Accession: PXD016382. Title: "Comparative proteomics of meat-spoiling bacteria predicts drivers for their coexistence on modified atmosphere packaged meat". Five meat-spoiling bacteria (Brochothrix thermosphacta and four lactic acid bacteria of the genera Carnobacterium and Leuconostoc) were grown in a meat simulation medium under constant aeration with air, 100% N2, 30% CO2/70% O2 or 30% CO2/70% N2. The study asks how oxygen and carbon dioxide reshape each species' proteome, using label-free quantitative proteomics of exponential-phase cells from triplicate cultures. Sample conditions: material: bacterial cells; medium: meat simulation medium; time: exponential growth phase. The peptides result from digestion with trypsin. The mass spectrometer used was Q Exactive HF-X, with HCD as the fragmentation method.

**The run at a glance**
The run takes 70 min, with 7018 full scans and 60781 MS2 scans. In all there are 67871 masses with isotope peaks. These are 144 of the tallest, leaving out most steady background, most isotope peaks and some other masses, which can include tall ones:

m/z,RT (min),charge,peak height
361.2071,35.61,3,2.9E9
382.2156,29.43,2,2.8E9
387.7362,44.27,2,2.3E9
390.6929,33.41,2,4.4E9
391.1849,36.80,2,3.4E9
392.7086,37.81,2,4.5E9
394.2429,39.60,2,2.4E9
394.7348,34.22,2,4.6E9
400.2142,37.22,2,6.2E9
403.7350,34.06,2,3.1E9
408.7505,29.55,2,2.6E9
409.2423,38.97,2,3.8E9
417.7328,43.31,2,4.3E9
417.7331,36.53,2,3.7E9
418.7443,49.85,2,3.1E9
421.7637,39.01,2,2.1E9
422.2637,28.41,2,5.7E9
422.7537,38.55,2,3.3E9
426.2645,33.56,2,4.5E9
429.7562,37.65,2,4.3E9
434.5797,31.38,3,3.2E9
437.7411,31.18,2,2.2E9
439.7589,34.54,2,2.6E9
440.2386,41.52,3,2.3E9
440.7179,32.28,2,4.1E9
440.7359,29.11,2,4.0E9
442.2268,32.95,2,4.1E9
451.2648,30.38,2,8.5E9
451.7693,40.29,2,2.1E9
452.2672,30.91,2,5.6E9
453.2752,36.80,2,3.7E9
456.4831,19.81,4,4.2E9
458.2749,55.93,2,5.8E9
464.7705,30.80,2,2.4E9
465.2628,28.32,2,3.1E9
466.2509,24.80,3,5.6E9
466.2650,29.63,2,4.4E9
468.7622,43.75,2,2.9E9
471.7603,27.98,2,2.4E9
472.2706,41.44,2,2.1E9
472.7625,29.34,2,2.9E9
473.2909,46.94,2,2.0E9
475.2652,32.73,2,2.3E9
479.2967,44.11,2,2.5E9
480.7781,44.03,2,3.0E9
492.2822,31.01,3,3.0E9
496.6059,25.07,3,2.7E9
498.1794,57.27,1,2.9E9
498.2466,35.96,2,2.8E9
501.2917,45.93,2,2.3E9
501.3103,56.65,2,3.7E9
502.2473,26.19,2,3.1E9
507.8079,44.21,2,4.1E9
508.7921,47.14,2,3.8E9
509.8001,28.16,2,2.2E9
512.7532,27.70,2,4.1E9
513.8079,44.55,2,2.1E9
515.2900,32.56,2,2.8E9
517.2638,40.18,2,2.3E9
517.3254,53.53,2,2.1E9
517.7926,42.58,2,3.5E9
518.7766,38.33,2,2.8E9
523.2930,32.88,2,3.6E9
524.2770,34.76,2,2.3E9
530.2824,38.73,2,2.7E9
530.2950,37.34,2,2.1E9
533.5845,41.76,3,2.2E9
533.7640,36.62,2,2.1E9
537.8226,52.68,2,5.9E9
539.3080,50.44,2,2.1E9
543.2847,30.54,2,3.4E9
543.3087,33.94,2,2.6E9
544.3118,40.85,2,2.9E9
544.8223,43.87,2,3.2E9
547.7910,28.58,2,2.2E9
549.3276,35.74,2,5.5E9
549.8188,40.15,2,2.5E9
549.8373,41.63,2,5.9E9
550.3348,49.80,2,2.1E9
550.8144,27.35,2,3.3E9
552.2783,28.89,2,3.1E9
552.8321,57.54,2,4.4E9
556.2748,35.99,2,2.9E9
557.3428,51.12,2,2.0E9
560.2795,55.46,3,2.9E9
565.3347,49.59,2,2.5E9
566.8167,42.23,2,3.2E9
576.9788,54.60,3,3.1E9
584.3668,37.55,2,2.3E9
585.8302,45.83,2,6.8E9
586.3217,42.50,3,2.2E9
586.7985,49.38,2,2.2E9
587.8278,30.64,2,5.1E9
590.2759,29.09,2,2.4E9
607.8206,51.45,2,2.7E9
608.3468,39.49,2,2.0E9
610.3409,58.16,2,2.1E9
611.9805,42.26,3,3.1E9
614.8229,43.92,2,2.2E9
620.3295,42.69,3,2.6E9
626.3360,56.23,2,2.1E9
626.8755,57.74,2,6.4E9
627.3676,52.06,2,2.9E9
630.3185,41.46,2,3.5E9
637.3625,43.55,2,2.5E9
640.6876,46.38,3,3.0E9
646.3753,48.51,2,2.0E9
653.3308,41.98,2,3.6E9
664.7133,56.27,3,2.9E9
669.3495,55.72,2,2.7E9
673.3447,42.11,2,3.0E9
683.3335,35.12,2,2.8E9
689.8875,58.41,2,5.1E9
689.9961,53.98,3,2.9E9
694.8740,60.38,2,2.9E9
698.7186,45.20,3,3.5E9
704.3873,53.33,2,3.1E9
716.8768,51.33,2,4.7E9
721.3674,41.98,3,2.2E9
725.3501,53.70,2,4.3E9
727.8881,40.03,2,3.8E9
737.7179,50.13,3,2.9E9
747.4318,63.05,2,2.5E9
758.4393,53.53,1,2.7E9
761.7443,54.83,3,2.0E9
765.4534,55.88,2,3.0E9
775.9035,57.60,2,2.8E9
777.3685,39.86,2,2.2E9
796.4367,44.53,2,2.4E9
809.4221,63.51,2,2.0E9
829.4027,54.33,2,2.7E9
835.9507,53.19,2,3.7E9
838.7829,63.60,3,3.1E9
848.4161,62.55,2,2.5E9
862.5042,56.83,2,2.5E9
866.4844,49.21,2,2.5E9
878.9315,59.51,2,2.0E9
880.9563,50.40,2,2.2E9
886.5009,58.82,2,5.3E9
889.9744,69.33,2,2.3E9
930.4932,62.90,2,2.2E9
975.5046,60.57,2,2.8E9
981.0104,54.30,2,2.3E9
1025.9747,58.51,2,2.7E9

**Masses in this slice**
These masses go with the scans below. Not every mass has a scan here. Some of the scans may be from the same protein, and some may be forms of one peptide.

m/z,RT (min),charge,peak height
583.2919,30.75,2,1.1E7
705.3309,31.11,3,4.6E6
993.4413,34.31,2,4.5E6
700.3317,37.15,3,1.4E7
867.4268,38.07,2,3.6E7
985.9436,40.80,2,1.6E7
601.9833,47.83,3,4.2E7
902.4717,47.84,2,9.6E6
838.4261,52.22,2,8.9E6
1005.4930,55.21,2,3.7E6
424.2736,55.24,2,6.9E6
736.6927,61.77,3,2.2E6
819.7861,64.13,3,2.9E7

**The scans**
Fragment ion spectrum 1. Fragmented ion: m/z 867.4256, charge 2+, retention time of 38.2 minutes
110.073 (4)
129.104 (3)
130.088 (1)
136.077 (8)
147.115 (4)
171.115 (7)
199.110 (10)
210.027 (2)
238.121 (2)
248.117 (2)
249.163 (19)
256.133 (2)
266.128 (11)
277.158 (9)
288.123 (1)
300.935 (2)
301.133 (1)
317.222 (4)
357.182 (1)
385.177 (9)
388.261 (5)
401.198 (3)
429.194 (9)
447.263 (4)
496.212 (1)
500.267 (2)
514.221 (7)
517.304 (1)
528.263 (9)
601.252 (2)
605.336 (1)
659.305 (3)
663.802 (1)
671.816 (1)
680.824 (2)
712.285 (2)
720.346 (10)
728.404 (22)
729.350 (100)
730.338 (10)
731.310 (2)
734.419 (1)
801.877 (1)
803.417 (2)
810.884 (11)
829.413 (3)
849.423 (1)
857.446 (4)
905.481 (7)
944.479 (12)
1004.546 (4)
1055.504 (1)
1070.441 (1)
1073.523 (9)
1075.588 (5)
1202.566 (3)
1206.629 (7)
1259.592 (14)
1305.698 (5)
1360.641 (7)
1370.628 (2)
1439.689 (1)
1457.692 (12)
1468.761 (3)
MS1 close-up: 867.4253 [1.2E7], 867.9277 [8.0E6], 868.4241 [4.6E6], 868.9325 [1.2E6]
Assignments: [(129.104, "y1-H2O"), (130.088, "y1-NH3"), (136.077, "imm Y"), (147.115, "y1"), (171.115, "internal-GL"), (199.110, "internal-PT"), (238.121, "internal-PTG-H2O"), (249.163, "a2"), (256.133, "internal-PTG"), (277.158, "b2"), (288.123, "internal-TGE"), (317.222, "y3"), (385.177, "internal-PTGE"), (388.261, "y4"), (514.221, "internal-PTGEE"), (517.304, "y5"), (528.263, "y10-H2O 2+"), (601.252, "internal-PTGEES"), (671.816, "y13-H2O 2+"), (680.824, "y13 2+"), (720.346, "y14-H2O 2+"), (728.404, "y7"), (729.350, "y14 2+"), (801.877, "y15-H2O 2+"), (810.884, "y15 2+"), (857.446, "y8"), (944.479, "y9"), (1073.523, "y10"), (1202.566, "y11"), (1259.592, "y12"), (1360.641, "y13"), (1439.689, "y14-H2O"), (1457.692, "y14")]
Sequence: IYPTGEESEPNEAGLK (near certain)
Protein: 6-phospho-beta-glucosidase (KII88_03065, A0AB35FY45)

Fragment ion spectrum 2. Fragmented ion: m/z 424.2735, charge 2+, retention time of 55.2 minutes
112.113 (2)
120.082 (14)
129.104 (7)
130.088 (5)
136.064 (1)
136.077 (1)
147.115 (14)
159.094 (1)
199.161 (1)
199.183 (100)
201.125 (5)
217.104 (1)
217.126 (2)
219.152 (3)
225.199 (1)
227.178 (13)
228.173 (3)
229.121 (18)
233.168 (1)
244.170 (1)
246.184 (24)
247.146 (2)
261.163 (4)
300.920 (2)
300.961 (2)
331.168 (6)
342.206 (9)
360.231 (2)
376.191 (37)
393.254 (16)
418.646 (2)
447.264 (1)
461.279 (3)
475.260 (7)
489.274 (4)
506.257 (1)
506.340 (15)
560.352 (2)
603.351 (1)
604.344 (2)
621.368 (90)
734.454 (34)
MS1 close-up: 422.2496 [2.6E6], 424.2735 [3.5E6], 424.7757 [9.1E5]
Assignments: [(120.082, "imm F"), (129.104, "y1-H2O"), (130.088, "y1-NH3"), (147.115, "y1"), (199.183, "a2"), (201.125, "internal-ID-CO"), (219.152, "internal-FV-CO"), (227.178, "b2"), (228.173, "y2-H2O"), (229.121, "internal-ID"), (233.168, "internal-LF-CO"), (246.184, "y2"), (247.146, "internal-FV"), (261.163, "internal-LF"), (342.206, "b3"), (360.231, "internal-LFV"), (376.191, "internal-DLF"), (393.254, "y3"), (475.260, "internal-DLFV"), (489.274, "internal-IDLF"), (506.340, "y4"), (603.351, "y5-H2O"), (604.344, "y5-NH3"), (621.368, "y5"), (734.454, "y6")]
Sequence: LIDLFVK (near certain)
Protein: 6-phospho-beta-glucosidase (KII88_03065, A0AB35FY45)

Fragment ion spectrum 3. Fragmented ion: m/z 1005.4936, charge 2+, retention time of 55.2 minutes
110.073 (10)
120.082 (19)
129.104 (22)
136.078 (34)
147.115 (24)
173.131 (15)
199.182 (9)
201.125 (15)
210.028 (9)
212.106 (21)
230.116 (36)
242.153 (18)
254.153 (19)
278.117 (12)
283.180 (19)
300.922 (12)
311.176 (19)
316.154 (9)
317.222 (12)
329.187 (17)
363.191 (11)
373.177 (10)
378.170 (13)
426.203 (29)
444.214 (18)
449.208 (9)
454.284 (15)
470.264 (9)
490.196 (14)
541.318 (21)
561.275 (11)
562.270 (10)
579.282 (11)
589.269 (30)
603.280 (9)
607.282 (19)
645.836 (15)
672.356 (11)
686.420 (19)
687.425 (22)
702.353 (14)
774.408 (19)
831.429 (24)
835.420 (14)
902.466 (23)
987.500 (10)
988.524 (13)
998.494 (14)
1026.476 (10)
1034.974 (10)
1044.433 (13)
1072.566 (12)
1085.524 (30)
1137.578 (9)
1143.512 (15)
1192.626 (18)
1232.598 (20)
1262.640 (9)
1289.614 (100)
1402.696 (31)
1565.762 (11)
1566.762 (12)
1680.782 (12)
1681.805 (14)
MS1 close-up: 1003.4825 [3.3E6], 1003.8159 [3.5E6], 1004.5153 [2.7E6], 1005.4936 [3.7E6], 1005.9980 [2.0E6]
Assignments: [(110.073, "imm H"), (120.082, "imm F"), (129.104, "y1-H2O"), (136.078, "imm Y"), (147.115, "y1"), (173.131, "internal-TV-CO"), (201.125, "internal-TV"), (212.106, "b3-H2O"), (230.116, "b3"), (311.176, "b4-H2O"), (316.154, "internal-TVD"), (317.222, "y3"), (329.187, "b4"), (373.177, "internal-GTVD"), (378.170, "internal-VDY"), (426.203, "b5-H2O"), (444.214, "b5"), (449.208, "internal-DYIG"), (454.284, "y4"), (541.318, "y5"), (579.282, "a6"), (589.269, "b6-H2O"), (607.282, "b6"), (672.356, "y6"), (702.353, "b7-H2O"), (835.420, "y7"), (998.494, "y8"), (1085.524, "y9"), (1232.598, "y10"), (1289.614, "y11"), (1402.696, "y12"), (1565.762, "y13"), (1566.762, "y13 13C"), (1680.782, "y14")]
Sequence: AGTVDYIGFSYYMSHAVK picked at isotope +1 (near certain)
Protein: 6-phospho-beta-glucosidase (KII88_03065, A0AB35FY45)

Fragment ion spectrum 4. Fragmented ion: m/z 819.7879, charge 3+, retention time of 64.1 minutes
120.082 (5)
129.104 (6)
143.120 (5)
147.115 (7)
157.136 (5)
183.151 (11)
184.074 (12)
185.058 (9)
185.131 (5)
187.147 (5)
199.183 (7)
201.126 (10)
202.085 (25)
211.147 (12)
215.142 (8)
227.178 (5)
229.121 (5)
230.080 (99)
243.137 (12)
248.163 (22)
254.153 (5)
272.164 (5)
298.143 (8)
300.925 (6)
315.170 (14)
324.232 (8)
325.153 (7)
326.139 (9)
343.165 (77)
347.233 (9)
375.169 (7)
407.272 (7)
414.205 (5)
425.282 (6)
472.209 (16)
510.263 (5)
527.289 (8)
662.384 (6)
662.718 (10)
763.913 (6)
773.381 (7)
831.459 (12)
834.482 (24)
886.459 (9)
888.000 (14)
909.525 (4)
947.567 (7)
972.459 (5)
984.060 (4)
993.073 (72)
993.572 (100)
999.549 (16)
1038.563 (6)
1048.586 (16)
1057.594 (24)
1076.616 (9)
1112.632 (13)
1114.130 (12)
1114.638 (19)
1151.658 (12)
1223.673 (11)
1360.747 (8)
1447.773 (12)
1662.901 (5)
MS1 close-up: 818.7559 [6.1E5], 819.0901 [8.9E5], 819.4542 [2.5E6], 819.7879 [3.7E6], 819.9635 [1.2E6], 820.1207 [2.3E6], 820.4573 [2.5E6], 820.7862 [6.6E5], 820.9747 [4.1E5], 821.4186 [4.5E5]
Assignments: [(120.082, "imm F"), (129.104, "y1-H2O"), (147.115, "y1"), (183.151, "internal-PI-CO"), (187.147, "internal-IT-CO"), (199.183, "internal-II-CO"), (201.126, "internal-LS"), (202.085, "a2"), (211.147, "internal-PI"), (215.142, "internal-IT"), (227.178, "internal-II"), (229.121, "internal-DI"), (230.080, "b2"), (243.137, "internal-IE"), (248.163, "y2"), (315.170, "a3"), (324.232, "internal-PII"), (325.153, "b3-H2O"), (326.139, "b3-NH3"), (343.165, "b3"), (347.233, "y3"), (375.169, "internal-PYN"), (425.282, "internal-PIIT"), (472.209, "b4"), (831.459, "y14 2+"), (834.482, "y7"), (888.000, "y15 2+"), (947.567, "y8"), (984.060, "y17-H2O 2+"), (993.073, "y17 2+"), (993.572, "y17 2+ 13C"), (1048.586, "y18-H2O 2+"), (1057.594, "y18 2+"), (1076.616, "y9"), (1114.130, "y19 2+"), (1114.638, "y19 2+ 13C"), (1223.673, "y10"), (1360.747, "y11"), (1447.773, "y12")]
Sequence: NDIEPIITLSHFELPYNLVTK picked at isotope +1 (near certain)
Protein: 6-phospho-beta-glucosidase (KII88_03065, A0AB35FY45)

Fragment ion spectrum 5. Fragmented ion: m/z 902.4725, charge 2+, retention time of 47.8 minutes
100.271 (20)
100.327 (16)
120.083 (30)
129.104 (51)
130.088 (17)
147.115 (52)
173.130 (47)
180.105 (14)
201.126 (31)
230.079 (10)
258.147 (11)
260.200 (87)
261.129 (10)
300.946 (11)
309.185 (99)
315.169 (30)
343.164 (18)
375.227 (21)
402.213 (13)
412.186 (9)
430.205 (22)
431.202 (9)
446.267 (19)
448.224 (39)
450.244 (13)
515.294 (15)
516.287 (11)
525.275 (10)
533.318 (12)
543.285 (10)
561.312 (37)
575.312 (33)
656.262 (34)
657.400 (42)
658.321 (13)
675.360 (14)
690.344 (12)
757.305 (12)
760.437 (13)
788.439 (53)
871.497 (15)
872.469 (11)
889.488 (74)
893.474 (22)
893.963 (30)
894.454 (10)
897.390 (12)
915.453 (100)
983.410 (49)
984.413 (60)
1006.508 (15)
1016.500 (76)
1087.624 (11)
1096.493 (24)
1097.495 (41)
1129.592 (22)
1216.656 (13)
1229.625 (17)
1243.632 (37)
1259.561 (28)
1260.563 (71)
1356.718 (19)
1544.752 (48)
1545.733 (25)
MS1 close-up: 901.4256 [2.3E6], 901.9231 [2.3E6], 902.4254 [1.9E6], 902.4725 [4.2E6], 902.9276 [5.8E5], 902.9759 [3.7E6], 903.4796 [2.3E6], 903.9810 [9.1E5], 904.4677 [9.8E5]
Assignments: [(120.083, "imm F"), (129.104, "y1-H2O"), (130.088, "y1-NH3"), (147.115, "y1"), (260.200, "y2"), (343.164, "internal-DIN"), (375.227, "y3"), (431.202, "b4-NH3"), (446.267, "y4"), (448.224, "b4"), (533.318, "a5"), (561.312, "b5"), (575.312, "y5"), (656.262, "internal-PQDEAD"), (658.321, "b6-NH3"), (675.360, "b6"), (690.344, "y6"), (788.439, "b7"), (872.469, "b8-NH3"), (889.488, "b8"), (893.474, "precursor-H2O 2+"), (893.963, "precursor-NH3 2+"), (915.453, "y8"), (1016.500, "y9"), (1129.592, "y10"), (1229.625, "b11"), (1243.632, "y11"), (1356.718, "y12"), (1544.752, "b14")]
Sequence: KGFDINITPQDEADLK (near certain)
Protein: 6-phospho-beta-glucosidase (KII88_03065, A0AB35FY45)

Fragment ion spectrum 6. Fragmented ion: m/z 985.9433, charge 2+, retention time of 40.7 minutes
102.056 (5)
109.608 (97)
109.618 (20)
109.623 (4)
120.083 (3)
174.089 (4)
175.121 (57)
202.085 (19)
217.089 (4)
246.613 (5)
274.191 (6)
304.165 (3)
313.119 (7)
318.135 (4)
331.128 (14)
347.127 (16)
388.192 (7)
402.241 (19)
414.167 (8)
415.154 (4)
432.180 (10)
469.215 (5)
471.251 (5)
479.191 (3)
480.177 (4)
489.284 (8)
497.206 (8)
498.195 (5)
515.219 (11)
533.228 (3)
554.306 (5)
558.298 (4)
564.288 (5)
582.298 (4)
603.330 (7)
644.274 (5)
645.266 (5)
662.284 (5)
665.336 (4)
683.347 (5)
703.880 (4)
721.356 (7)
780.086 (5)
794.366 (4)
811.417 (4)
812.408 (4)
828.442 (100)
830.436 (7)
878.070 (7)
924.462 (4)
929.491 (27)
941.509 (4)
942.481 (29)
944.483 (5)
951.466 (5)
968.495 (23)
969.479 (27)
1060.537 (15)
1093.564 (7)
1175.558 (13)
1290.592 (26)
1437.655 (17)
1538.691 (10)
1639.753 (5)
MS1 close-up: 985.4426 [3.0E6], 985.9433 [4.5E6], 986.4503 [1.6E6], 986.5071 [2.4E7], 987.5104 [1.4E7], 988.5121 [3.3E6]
Assignments: [(102.056, "imm E"), (120.083, "imm F"), (174.089, "a2"), (175.121, "y1"), (202.085, "b2"), (274.191, "y2"), (313.119, "b3-H2O"), (318.135, "internal-SET"), (331.128, "b3"), (414.167, "b4-H2O"), (415.154, "b4-NH3"), (432.180, "b4"), (489.284, "y4"), (515.219, "b5-H2O"), (533.228, "b5"), (603.330, "y5"), (662.284, "b6-H2O"), (811.417, "y7-NH3"), (828.442, "y7"), (929.491, "y8"), (1060.537, "y9"), (1175.558, "y10"), (1290.592, "y11"), (1437.655, "y12"), (1538.691, "y13"), (1639.753, "y14")]
Sequence: NSETTFDDMTPQNSQVR picked at isotope +1 (near certain)
Protein: 6-phospho-beta-glucosidase (KII88_03065, A0AB35FY45)

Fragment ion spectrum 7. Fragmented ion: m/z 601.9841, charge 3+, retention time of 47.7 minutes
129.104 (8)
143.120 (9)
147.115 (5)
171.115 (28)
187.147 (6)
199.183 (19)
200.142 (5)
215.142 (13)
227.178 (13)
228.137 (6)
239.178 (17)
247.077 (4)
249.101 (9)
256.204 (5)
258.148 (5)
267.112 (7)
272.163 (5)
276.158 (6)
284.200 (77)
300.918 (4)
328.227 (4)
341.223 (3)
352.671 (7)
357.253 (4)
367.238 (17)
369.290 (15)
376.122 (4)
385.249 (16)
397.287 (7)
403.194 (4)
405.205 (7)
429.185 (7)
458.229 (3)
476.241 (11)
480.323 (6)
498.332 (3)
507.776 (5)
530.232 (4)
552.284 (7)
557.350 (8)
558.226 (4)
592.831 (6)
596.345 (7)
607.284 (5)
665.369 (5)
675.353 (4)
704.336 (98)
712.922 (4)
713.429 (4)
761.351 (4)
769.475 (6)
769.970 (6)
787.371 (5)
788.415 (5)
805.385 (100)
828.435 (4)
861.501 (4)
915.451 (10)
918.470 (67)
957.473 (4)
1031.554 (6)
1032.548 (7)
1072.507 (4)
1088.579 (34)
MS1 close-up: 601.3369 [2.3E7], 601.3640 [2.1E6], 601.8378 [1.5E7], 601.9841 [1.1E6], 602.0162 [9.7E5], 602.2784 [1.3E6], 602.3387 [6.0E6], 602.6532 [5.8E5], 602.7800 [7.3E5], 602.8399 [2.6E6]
The same neutral mass as scan 5, at another charge and at about the same time. Recurring here: scan 5's b6, y1 and y8.
Assignments: [(129.104, "y1-H2O"), (147.115, "y1"), (458.229, "y8 2+"), (675.353, "b6"), (915.451, "y8")]
Sequence: KGFDINITPQDEADLK (very likely)
Protein: 6-phospho-beta-glucosidase (KII88_03065, A0AB35FY45)
Another precursor seems to contribute: MDEYIFTER, charge 2, m/z 602.28; its peaks: b2 247.077, b3 376.122, y4 552.284, y5 665.369, y6 828.435, y7 957.473, y8 1072.507

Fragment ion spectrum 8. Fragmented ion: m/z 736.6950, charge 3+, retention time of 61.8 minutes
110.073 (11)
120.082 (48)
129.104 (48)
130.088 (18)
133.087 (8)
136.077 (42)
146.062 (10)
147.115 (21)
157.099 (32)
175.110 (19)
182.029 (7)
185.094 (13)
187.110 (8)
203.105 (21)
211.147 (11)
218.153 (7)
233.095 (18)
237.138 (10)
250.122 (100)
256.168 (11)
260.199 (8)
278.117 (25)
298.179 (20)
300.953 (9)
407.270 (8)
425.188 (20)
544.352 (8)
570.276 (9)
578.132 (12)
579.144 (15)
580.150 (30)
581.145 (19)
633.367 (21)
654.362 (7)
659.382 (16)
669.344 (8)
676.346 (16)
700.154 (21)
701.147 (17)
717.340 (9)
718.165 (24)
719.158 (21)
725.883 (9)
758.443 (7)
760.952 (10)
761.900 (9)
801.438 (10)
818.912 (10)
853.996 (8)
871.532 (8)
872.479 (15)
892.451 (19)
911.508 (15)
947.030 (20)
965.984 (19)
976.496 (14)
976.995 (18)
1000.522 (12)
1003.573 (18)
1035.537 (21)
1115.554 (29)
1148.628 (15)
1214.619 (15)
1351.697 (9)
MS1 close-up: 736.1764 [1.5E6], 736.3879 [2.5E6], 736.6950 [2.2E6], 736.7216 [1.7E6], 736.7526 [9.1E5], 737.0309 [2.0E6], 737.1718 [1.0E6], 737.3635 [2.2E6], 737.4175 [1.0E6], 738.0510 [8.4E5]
Assignments: [(110.073, "imm H"), (120.082, "imm F"), (129.104, "y1-H2O"), (130.088, "y1-NH3"), (136.077, "imm Y"), (147.115, "y1"), (237.138, "internal-VH"), (250.122, "a2"), (260.199, "y2"), (278.117, "b2"), (407.270, "y3"), (425.188, "b3"), (633.367, "y5"), (676.346, "y11 2+"), (725.883, "y12 2+"), (818.912, "y14 2+"), (892.451, "y15 2+"), (965.984, "y16 2+"), (1000.522, "y8"), (1115.554, "y9"), (1214.619, "y10"), (1351.697, "y11")]
Sequence: NYFFADVHVN[+0.9840]GFYPEFLK (near certain)
Protein: 6-phospho-beta-glucosidase (KII88_03065, A0AB35FY45)

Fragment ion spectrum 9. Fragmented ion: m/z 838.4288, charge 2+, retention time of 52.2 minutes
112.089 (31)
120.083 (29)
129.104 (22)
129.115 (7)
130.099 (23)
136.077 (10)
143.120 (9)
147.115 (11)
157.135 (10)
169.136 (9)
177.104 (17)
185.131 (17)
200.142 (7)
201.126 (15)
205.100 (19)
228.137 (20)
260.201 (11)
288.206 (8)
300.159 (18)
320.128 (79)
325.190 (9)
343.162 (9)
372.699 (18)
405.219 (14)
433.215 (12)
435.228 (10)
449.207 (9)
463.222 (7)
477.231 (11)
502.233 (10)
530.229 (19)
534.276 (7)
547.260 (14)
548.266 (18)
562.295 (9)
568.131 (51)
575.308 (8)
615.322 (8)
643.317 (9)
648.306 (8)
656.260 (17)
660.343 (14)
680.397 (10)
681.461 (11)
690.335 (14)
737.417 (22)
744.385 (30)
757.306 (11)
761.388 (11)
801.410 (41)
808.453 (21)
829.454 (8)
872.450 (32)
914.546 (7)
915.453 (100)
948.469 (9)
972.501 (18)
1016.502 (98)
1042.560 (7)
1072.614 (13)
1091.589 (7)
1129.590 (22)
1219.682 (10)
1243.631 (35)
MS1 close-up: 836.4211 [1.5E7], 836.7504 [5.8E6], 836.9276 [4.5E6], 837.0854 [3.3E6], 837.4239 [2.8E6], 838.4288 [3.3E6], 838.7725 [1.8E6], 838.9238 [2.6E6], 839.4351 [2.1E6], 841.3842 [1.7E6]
Compared with scan 5, the neutral mass is about 128.09 Da lighter. The peaks in common include scan 5's y1, y2, y5, y6, y8, y9, y10 and y11. Moved by the same mass: scan 5's b4 to 320.128 (b3 here), b5 to 433.215 (b4 here), b6 to 547.260 (b5 here), b7 to 660.343 (b6 here), b8 to 761.388 (b7 here).
Assignments: [(120.083, "imm F"), (129.104, "y1-H2O"), (147.115, "y1"), (177.104, "a2"), (200.142, "internal-IN-CO"), (205.100, "b2"), (228.137, "internal-IN"), (260.201, "y2"), (300.159, "internal-ADL"), (320.128, "b3"), (405.219, "a4"), (433.215, "b4"), (530.229, "b5-NH3"), (547.260, "b5"), (575.308, "y5"), (643.317, "b6-NH3"), (656.260, "internal-PQDEAD"), (660.343, "b6"), (690.335, "y6"), (761.388, "b7"), (915.453, "y8"), (1016.502, "y9"), (1129.590, "y10"), (1243.631, "y11")]
Sequence: GFDINITPQDEADLK (very likely)
Protein: 6-phospho-beta-glucosidase (KII88_03065, A0AB35FY45)

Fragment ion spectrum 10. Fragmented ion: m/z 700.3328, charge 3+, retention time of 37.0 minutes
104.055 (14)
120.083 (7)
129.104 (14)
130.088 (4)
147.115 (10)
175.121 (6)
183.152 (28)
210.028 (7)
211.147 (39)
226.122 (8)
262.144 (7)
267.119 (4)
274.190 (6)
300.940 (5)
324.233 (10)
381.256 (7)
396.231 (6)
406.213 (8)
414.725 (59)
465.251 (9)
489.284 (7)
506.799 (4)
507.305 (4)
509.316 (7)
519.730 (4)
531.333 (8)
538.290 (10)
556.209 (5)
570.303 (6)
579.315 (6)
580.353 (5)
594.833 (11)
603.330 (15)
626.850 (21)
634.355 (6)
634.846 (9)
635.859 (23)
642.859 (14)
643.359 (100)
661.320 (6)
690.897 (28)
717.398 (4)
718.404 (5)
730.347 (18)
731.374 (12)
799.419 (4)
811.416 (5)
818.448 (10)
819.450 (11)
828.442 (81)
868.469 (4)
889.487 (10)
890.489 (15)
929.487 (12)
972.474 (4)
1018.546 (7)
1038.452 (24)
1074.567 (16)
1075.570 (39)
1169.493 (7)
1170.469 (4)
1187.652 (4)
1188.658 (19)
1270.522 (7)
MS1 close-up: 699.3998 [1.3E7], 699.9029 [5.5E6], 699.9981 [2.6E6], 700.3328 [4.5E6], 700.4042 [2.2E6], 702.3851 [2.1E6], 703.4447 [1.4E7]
Assignments: [(104.055, "imm M"), (120.083, "imm F"), (175.121, "y1"), (226.122, "b2-NH3"), (274.190, "y2"), (406.213, "y7-NH3 2+"), (414.725, "y7 2+"), (465.251, "y8 2+"), (489.284, "y4"), (519.730, "b9 2+"), (603.330, "y5"), (661.320, "b6"), (811.416, "y7-NH3"), (828.442, "y7"), (929.487, "y8"), (1038.452, "b9"), (1169.493, "b10")]
Sequence: KNSETTFDDMTPQNSQVR picked at isotope +1 (near certain)
Protein: 6-phospho-beta-glucosidase (KII88_03065, A0AB35FY45)

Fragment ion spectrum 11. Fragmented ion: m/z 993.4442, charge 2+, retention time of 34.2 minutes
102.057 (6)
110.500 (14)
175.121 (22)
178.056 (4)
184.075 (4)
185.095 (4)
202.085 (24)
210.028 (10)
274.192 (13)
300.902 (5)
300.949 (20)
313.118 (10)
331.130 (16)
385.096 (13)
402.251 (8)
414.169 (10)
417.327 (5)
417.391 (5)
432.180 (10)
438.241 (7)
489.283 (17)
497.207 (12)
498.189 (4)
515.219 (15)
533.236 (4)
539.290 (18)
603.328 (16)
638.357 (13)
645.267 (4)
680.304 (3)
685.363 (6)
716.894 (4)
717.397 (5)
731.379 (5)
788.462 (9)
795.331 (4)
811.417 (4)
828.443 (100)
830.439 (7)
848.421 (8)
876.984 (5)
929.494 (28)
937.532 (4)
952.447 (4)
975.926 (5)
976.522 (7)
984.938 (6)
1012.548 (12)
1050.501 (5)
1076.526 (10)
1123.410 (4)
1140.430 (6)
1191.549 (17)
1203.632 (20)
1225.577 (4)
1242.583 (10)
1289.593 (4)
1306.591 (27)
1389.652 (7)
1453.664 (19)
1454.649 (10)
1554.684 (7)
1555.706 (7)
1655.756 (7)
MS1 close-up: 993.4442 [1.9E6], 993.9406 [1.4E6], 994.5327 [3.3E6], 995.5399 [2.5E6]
Assignments: [(102.057, "imm E"), (175.121, "y1"), (184.075, "b2-H2O"), (202.085, "b2"), (274.192, "y2"), (313.118, "b3-H2O"), (331.130, "b3"), (402.251, "y3"), (414.169, "b4-H2O"), (432.180, "b4"), (489.283, "y4"), (515.219, "b5-H2O"), (533.236, "b5"), (603.328, "y5"), (680.304, "b6"), (731.379, "y6"), (795.331, "b7"), (811.417, "y7-NH3"), (828.443, "y7"), (929.494, "y8"), (984.938, "precursor-NH3 2+"), (1076.526, "y9"), (1140.430, "b10-H2O"), (1191.549, "y10"), (1242.583, "y11-CH4SO"), (1306.591, "y11"), (1389.652, "y12-CH4SO"), (1453.664, "y12"), (1554.684, "y13"), (1655.756, "y14")]
Sequence: NSETTFDDM[+15.9949]TPQNSQVR (near certain)
Protein: 6-phospho-beta-glucosidase (KII88_03065, A0AB35FY45)

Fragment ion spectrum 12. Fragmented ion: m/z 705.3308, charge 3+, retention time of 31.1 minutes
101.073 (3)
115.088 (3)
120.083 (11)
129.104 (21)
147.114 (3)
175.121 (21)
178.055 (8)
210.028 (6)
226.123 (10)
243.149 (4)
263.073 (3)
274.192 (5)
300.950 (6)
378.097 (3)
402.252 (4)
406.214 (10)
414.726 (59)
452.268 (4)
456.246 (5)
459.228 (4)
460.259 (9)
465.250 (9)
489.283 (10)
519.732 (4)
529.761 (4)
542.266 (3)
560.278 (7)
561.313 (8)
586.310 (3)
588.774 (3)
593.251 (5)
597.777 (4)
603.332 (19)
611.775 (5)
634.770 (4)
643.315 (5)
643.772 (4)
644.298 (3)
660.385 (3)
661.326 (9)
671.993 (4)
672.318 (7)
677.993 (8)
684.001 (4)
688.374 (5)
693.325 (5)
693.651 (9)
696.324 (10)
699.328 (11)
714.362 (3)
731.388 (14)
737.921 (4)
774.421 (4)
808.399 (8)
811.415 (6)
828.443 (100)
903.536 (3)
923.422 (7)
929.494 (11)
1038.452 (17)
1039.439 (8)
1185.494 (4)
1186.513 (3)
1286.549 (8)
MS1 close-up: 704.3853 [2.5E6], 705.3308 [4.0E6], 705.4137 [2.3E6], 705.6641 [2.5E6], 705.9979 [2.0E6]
Compared with scan 11, the neutral mass is about 128.10 Da heavier. Recurring here: scan 11's y1, y2, y3, y4, y5, y6, y7 and y8. Shifted by that mass: scan 11's b3 to 459.228 (b4 here), b4 to 560.278 (b5 here), b5 to 661.326 (b6 here), b6 to 808.399 (b7 here), b7 to 923.422 (b8 here).
Assignments: [(101.073, "imm Q"), (120.083, "imm F"), (175.121, "y1"), (226.123, "b2-NH3"), (243.149, "b2"), (263.073, "internal-DM[+15.9949]"), (274.192, "y2"), (402.252, "y3"), (406.214, "y7-NH3 2+"), (414.726, "y7 2+"), (456.246, "y8-H2O 2+"), (459.228, "b4"), (465.250, "y8 2+"), (489.283, "y4"), (519.732, "b9 2+"), (529.761, "y9-H2O 2+"), (542.266, "b5-H2O"), (560.278, "b5"), (586.310, "y5-NH3"), (593.251, "b10 2+"), (603.332, "y5"), (634.770, "b11-H2O 2+"), (643.315, "b6-H2O"), (643.772, "b11 2+"), (644.298, "b6-NH3"), (661.326, "b6"), (684.001, "precursor-CH4SO 3+"), (699.328, "precursor-H2O 3+"), (714.362, "y6-NH3"), (731.388, "y6"), (808.399, "b7"), (811.415, "y7-NH3"), (828.443, "y7"), (923.422, "b8"), (929.494, "y8"), (1038.452, "b9"), (1185.494, "b10"), (1286.549, "b11")]
Sequence: KNSETTFDDM[+15.9949]TPQNSQVR (near certain)
Protein: 6-phospho-beta-glucosidase (KII88_03065, A0AB35FY45)

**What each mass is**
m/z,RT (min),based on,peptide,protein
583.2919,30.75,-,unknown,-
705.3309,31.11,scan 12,KNSETTFDDM[+15.9949]TPQNSQVR,6-phospho-beta-glucosidase (A0AB35FY45)
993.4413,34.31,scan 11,NSETTFDDM[+15.9949]TPQNSQVR,6-phospho-beta-glucosidase (A0AB35FY45)
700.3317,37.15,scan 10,KNSETTFDDMTPQNSQVR picked at isotope +1,6-phospho-beta-glucosidase (A0AB35FY45)
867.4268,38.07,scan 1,IYPTGEESEPNEAGLK,6-phospho-beta-glucosidase (A0AB35FY45)
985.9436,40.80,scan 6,NSETTFDDMTPQNSQVR picked at isotope +1,6-phospho-beta-glucosidase (A0AB35FY45)
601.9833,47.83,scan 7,KGFDINITPQDEADLK,6-phospho-beta-glucosidase (A0AB35FY45)
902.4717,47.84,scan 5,KGFDINITPQDEADLK,6-phospho-beta-glucosidase (A0AB35FY45)
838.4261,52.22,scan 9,GFDINITPQDEADLK,6-phospho-beta-glucosidase (A0AB35FY45)
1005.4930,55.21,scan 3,AGTVDYIGFSYYMSHAVK picked at isotope +1,6-phospho-beta-glucosidase (A0AB35FY45)
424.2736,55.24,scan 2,LIDLFVK,6-phospho-beta-glucosidase (A0AB35FY45)
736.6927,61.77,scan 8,NYFFADVHVN[+0.9840]GFYPEFLK,6-phospho-beta-glucosidase (A0AB35FY45)
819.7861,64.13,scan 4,NDIEPIITLSHFELPYNLVTK picked at isotope +1,6-phospho-beta-glucosidase (A0AB35FY45)

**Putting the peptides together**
- Scans 1, 2, 3, 4, 5, 6, 7, 8, 9, 10, 11 and 12: 9 peptides of 6-phospho-beta-glucosidase (KII88_03065, A0AB35FY45). These scans cover residues 94-109, 121-141, 150-156, 264-281 and 287-338 of its 478 residues.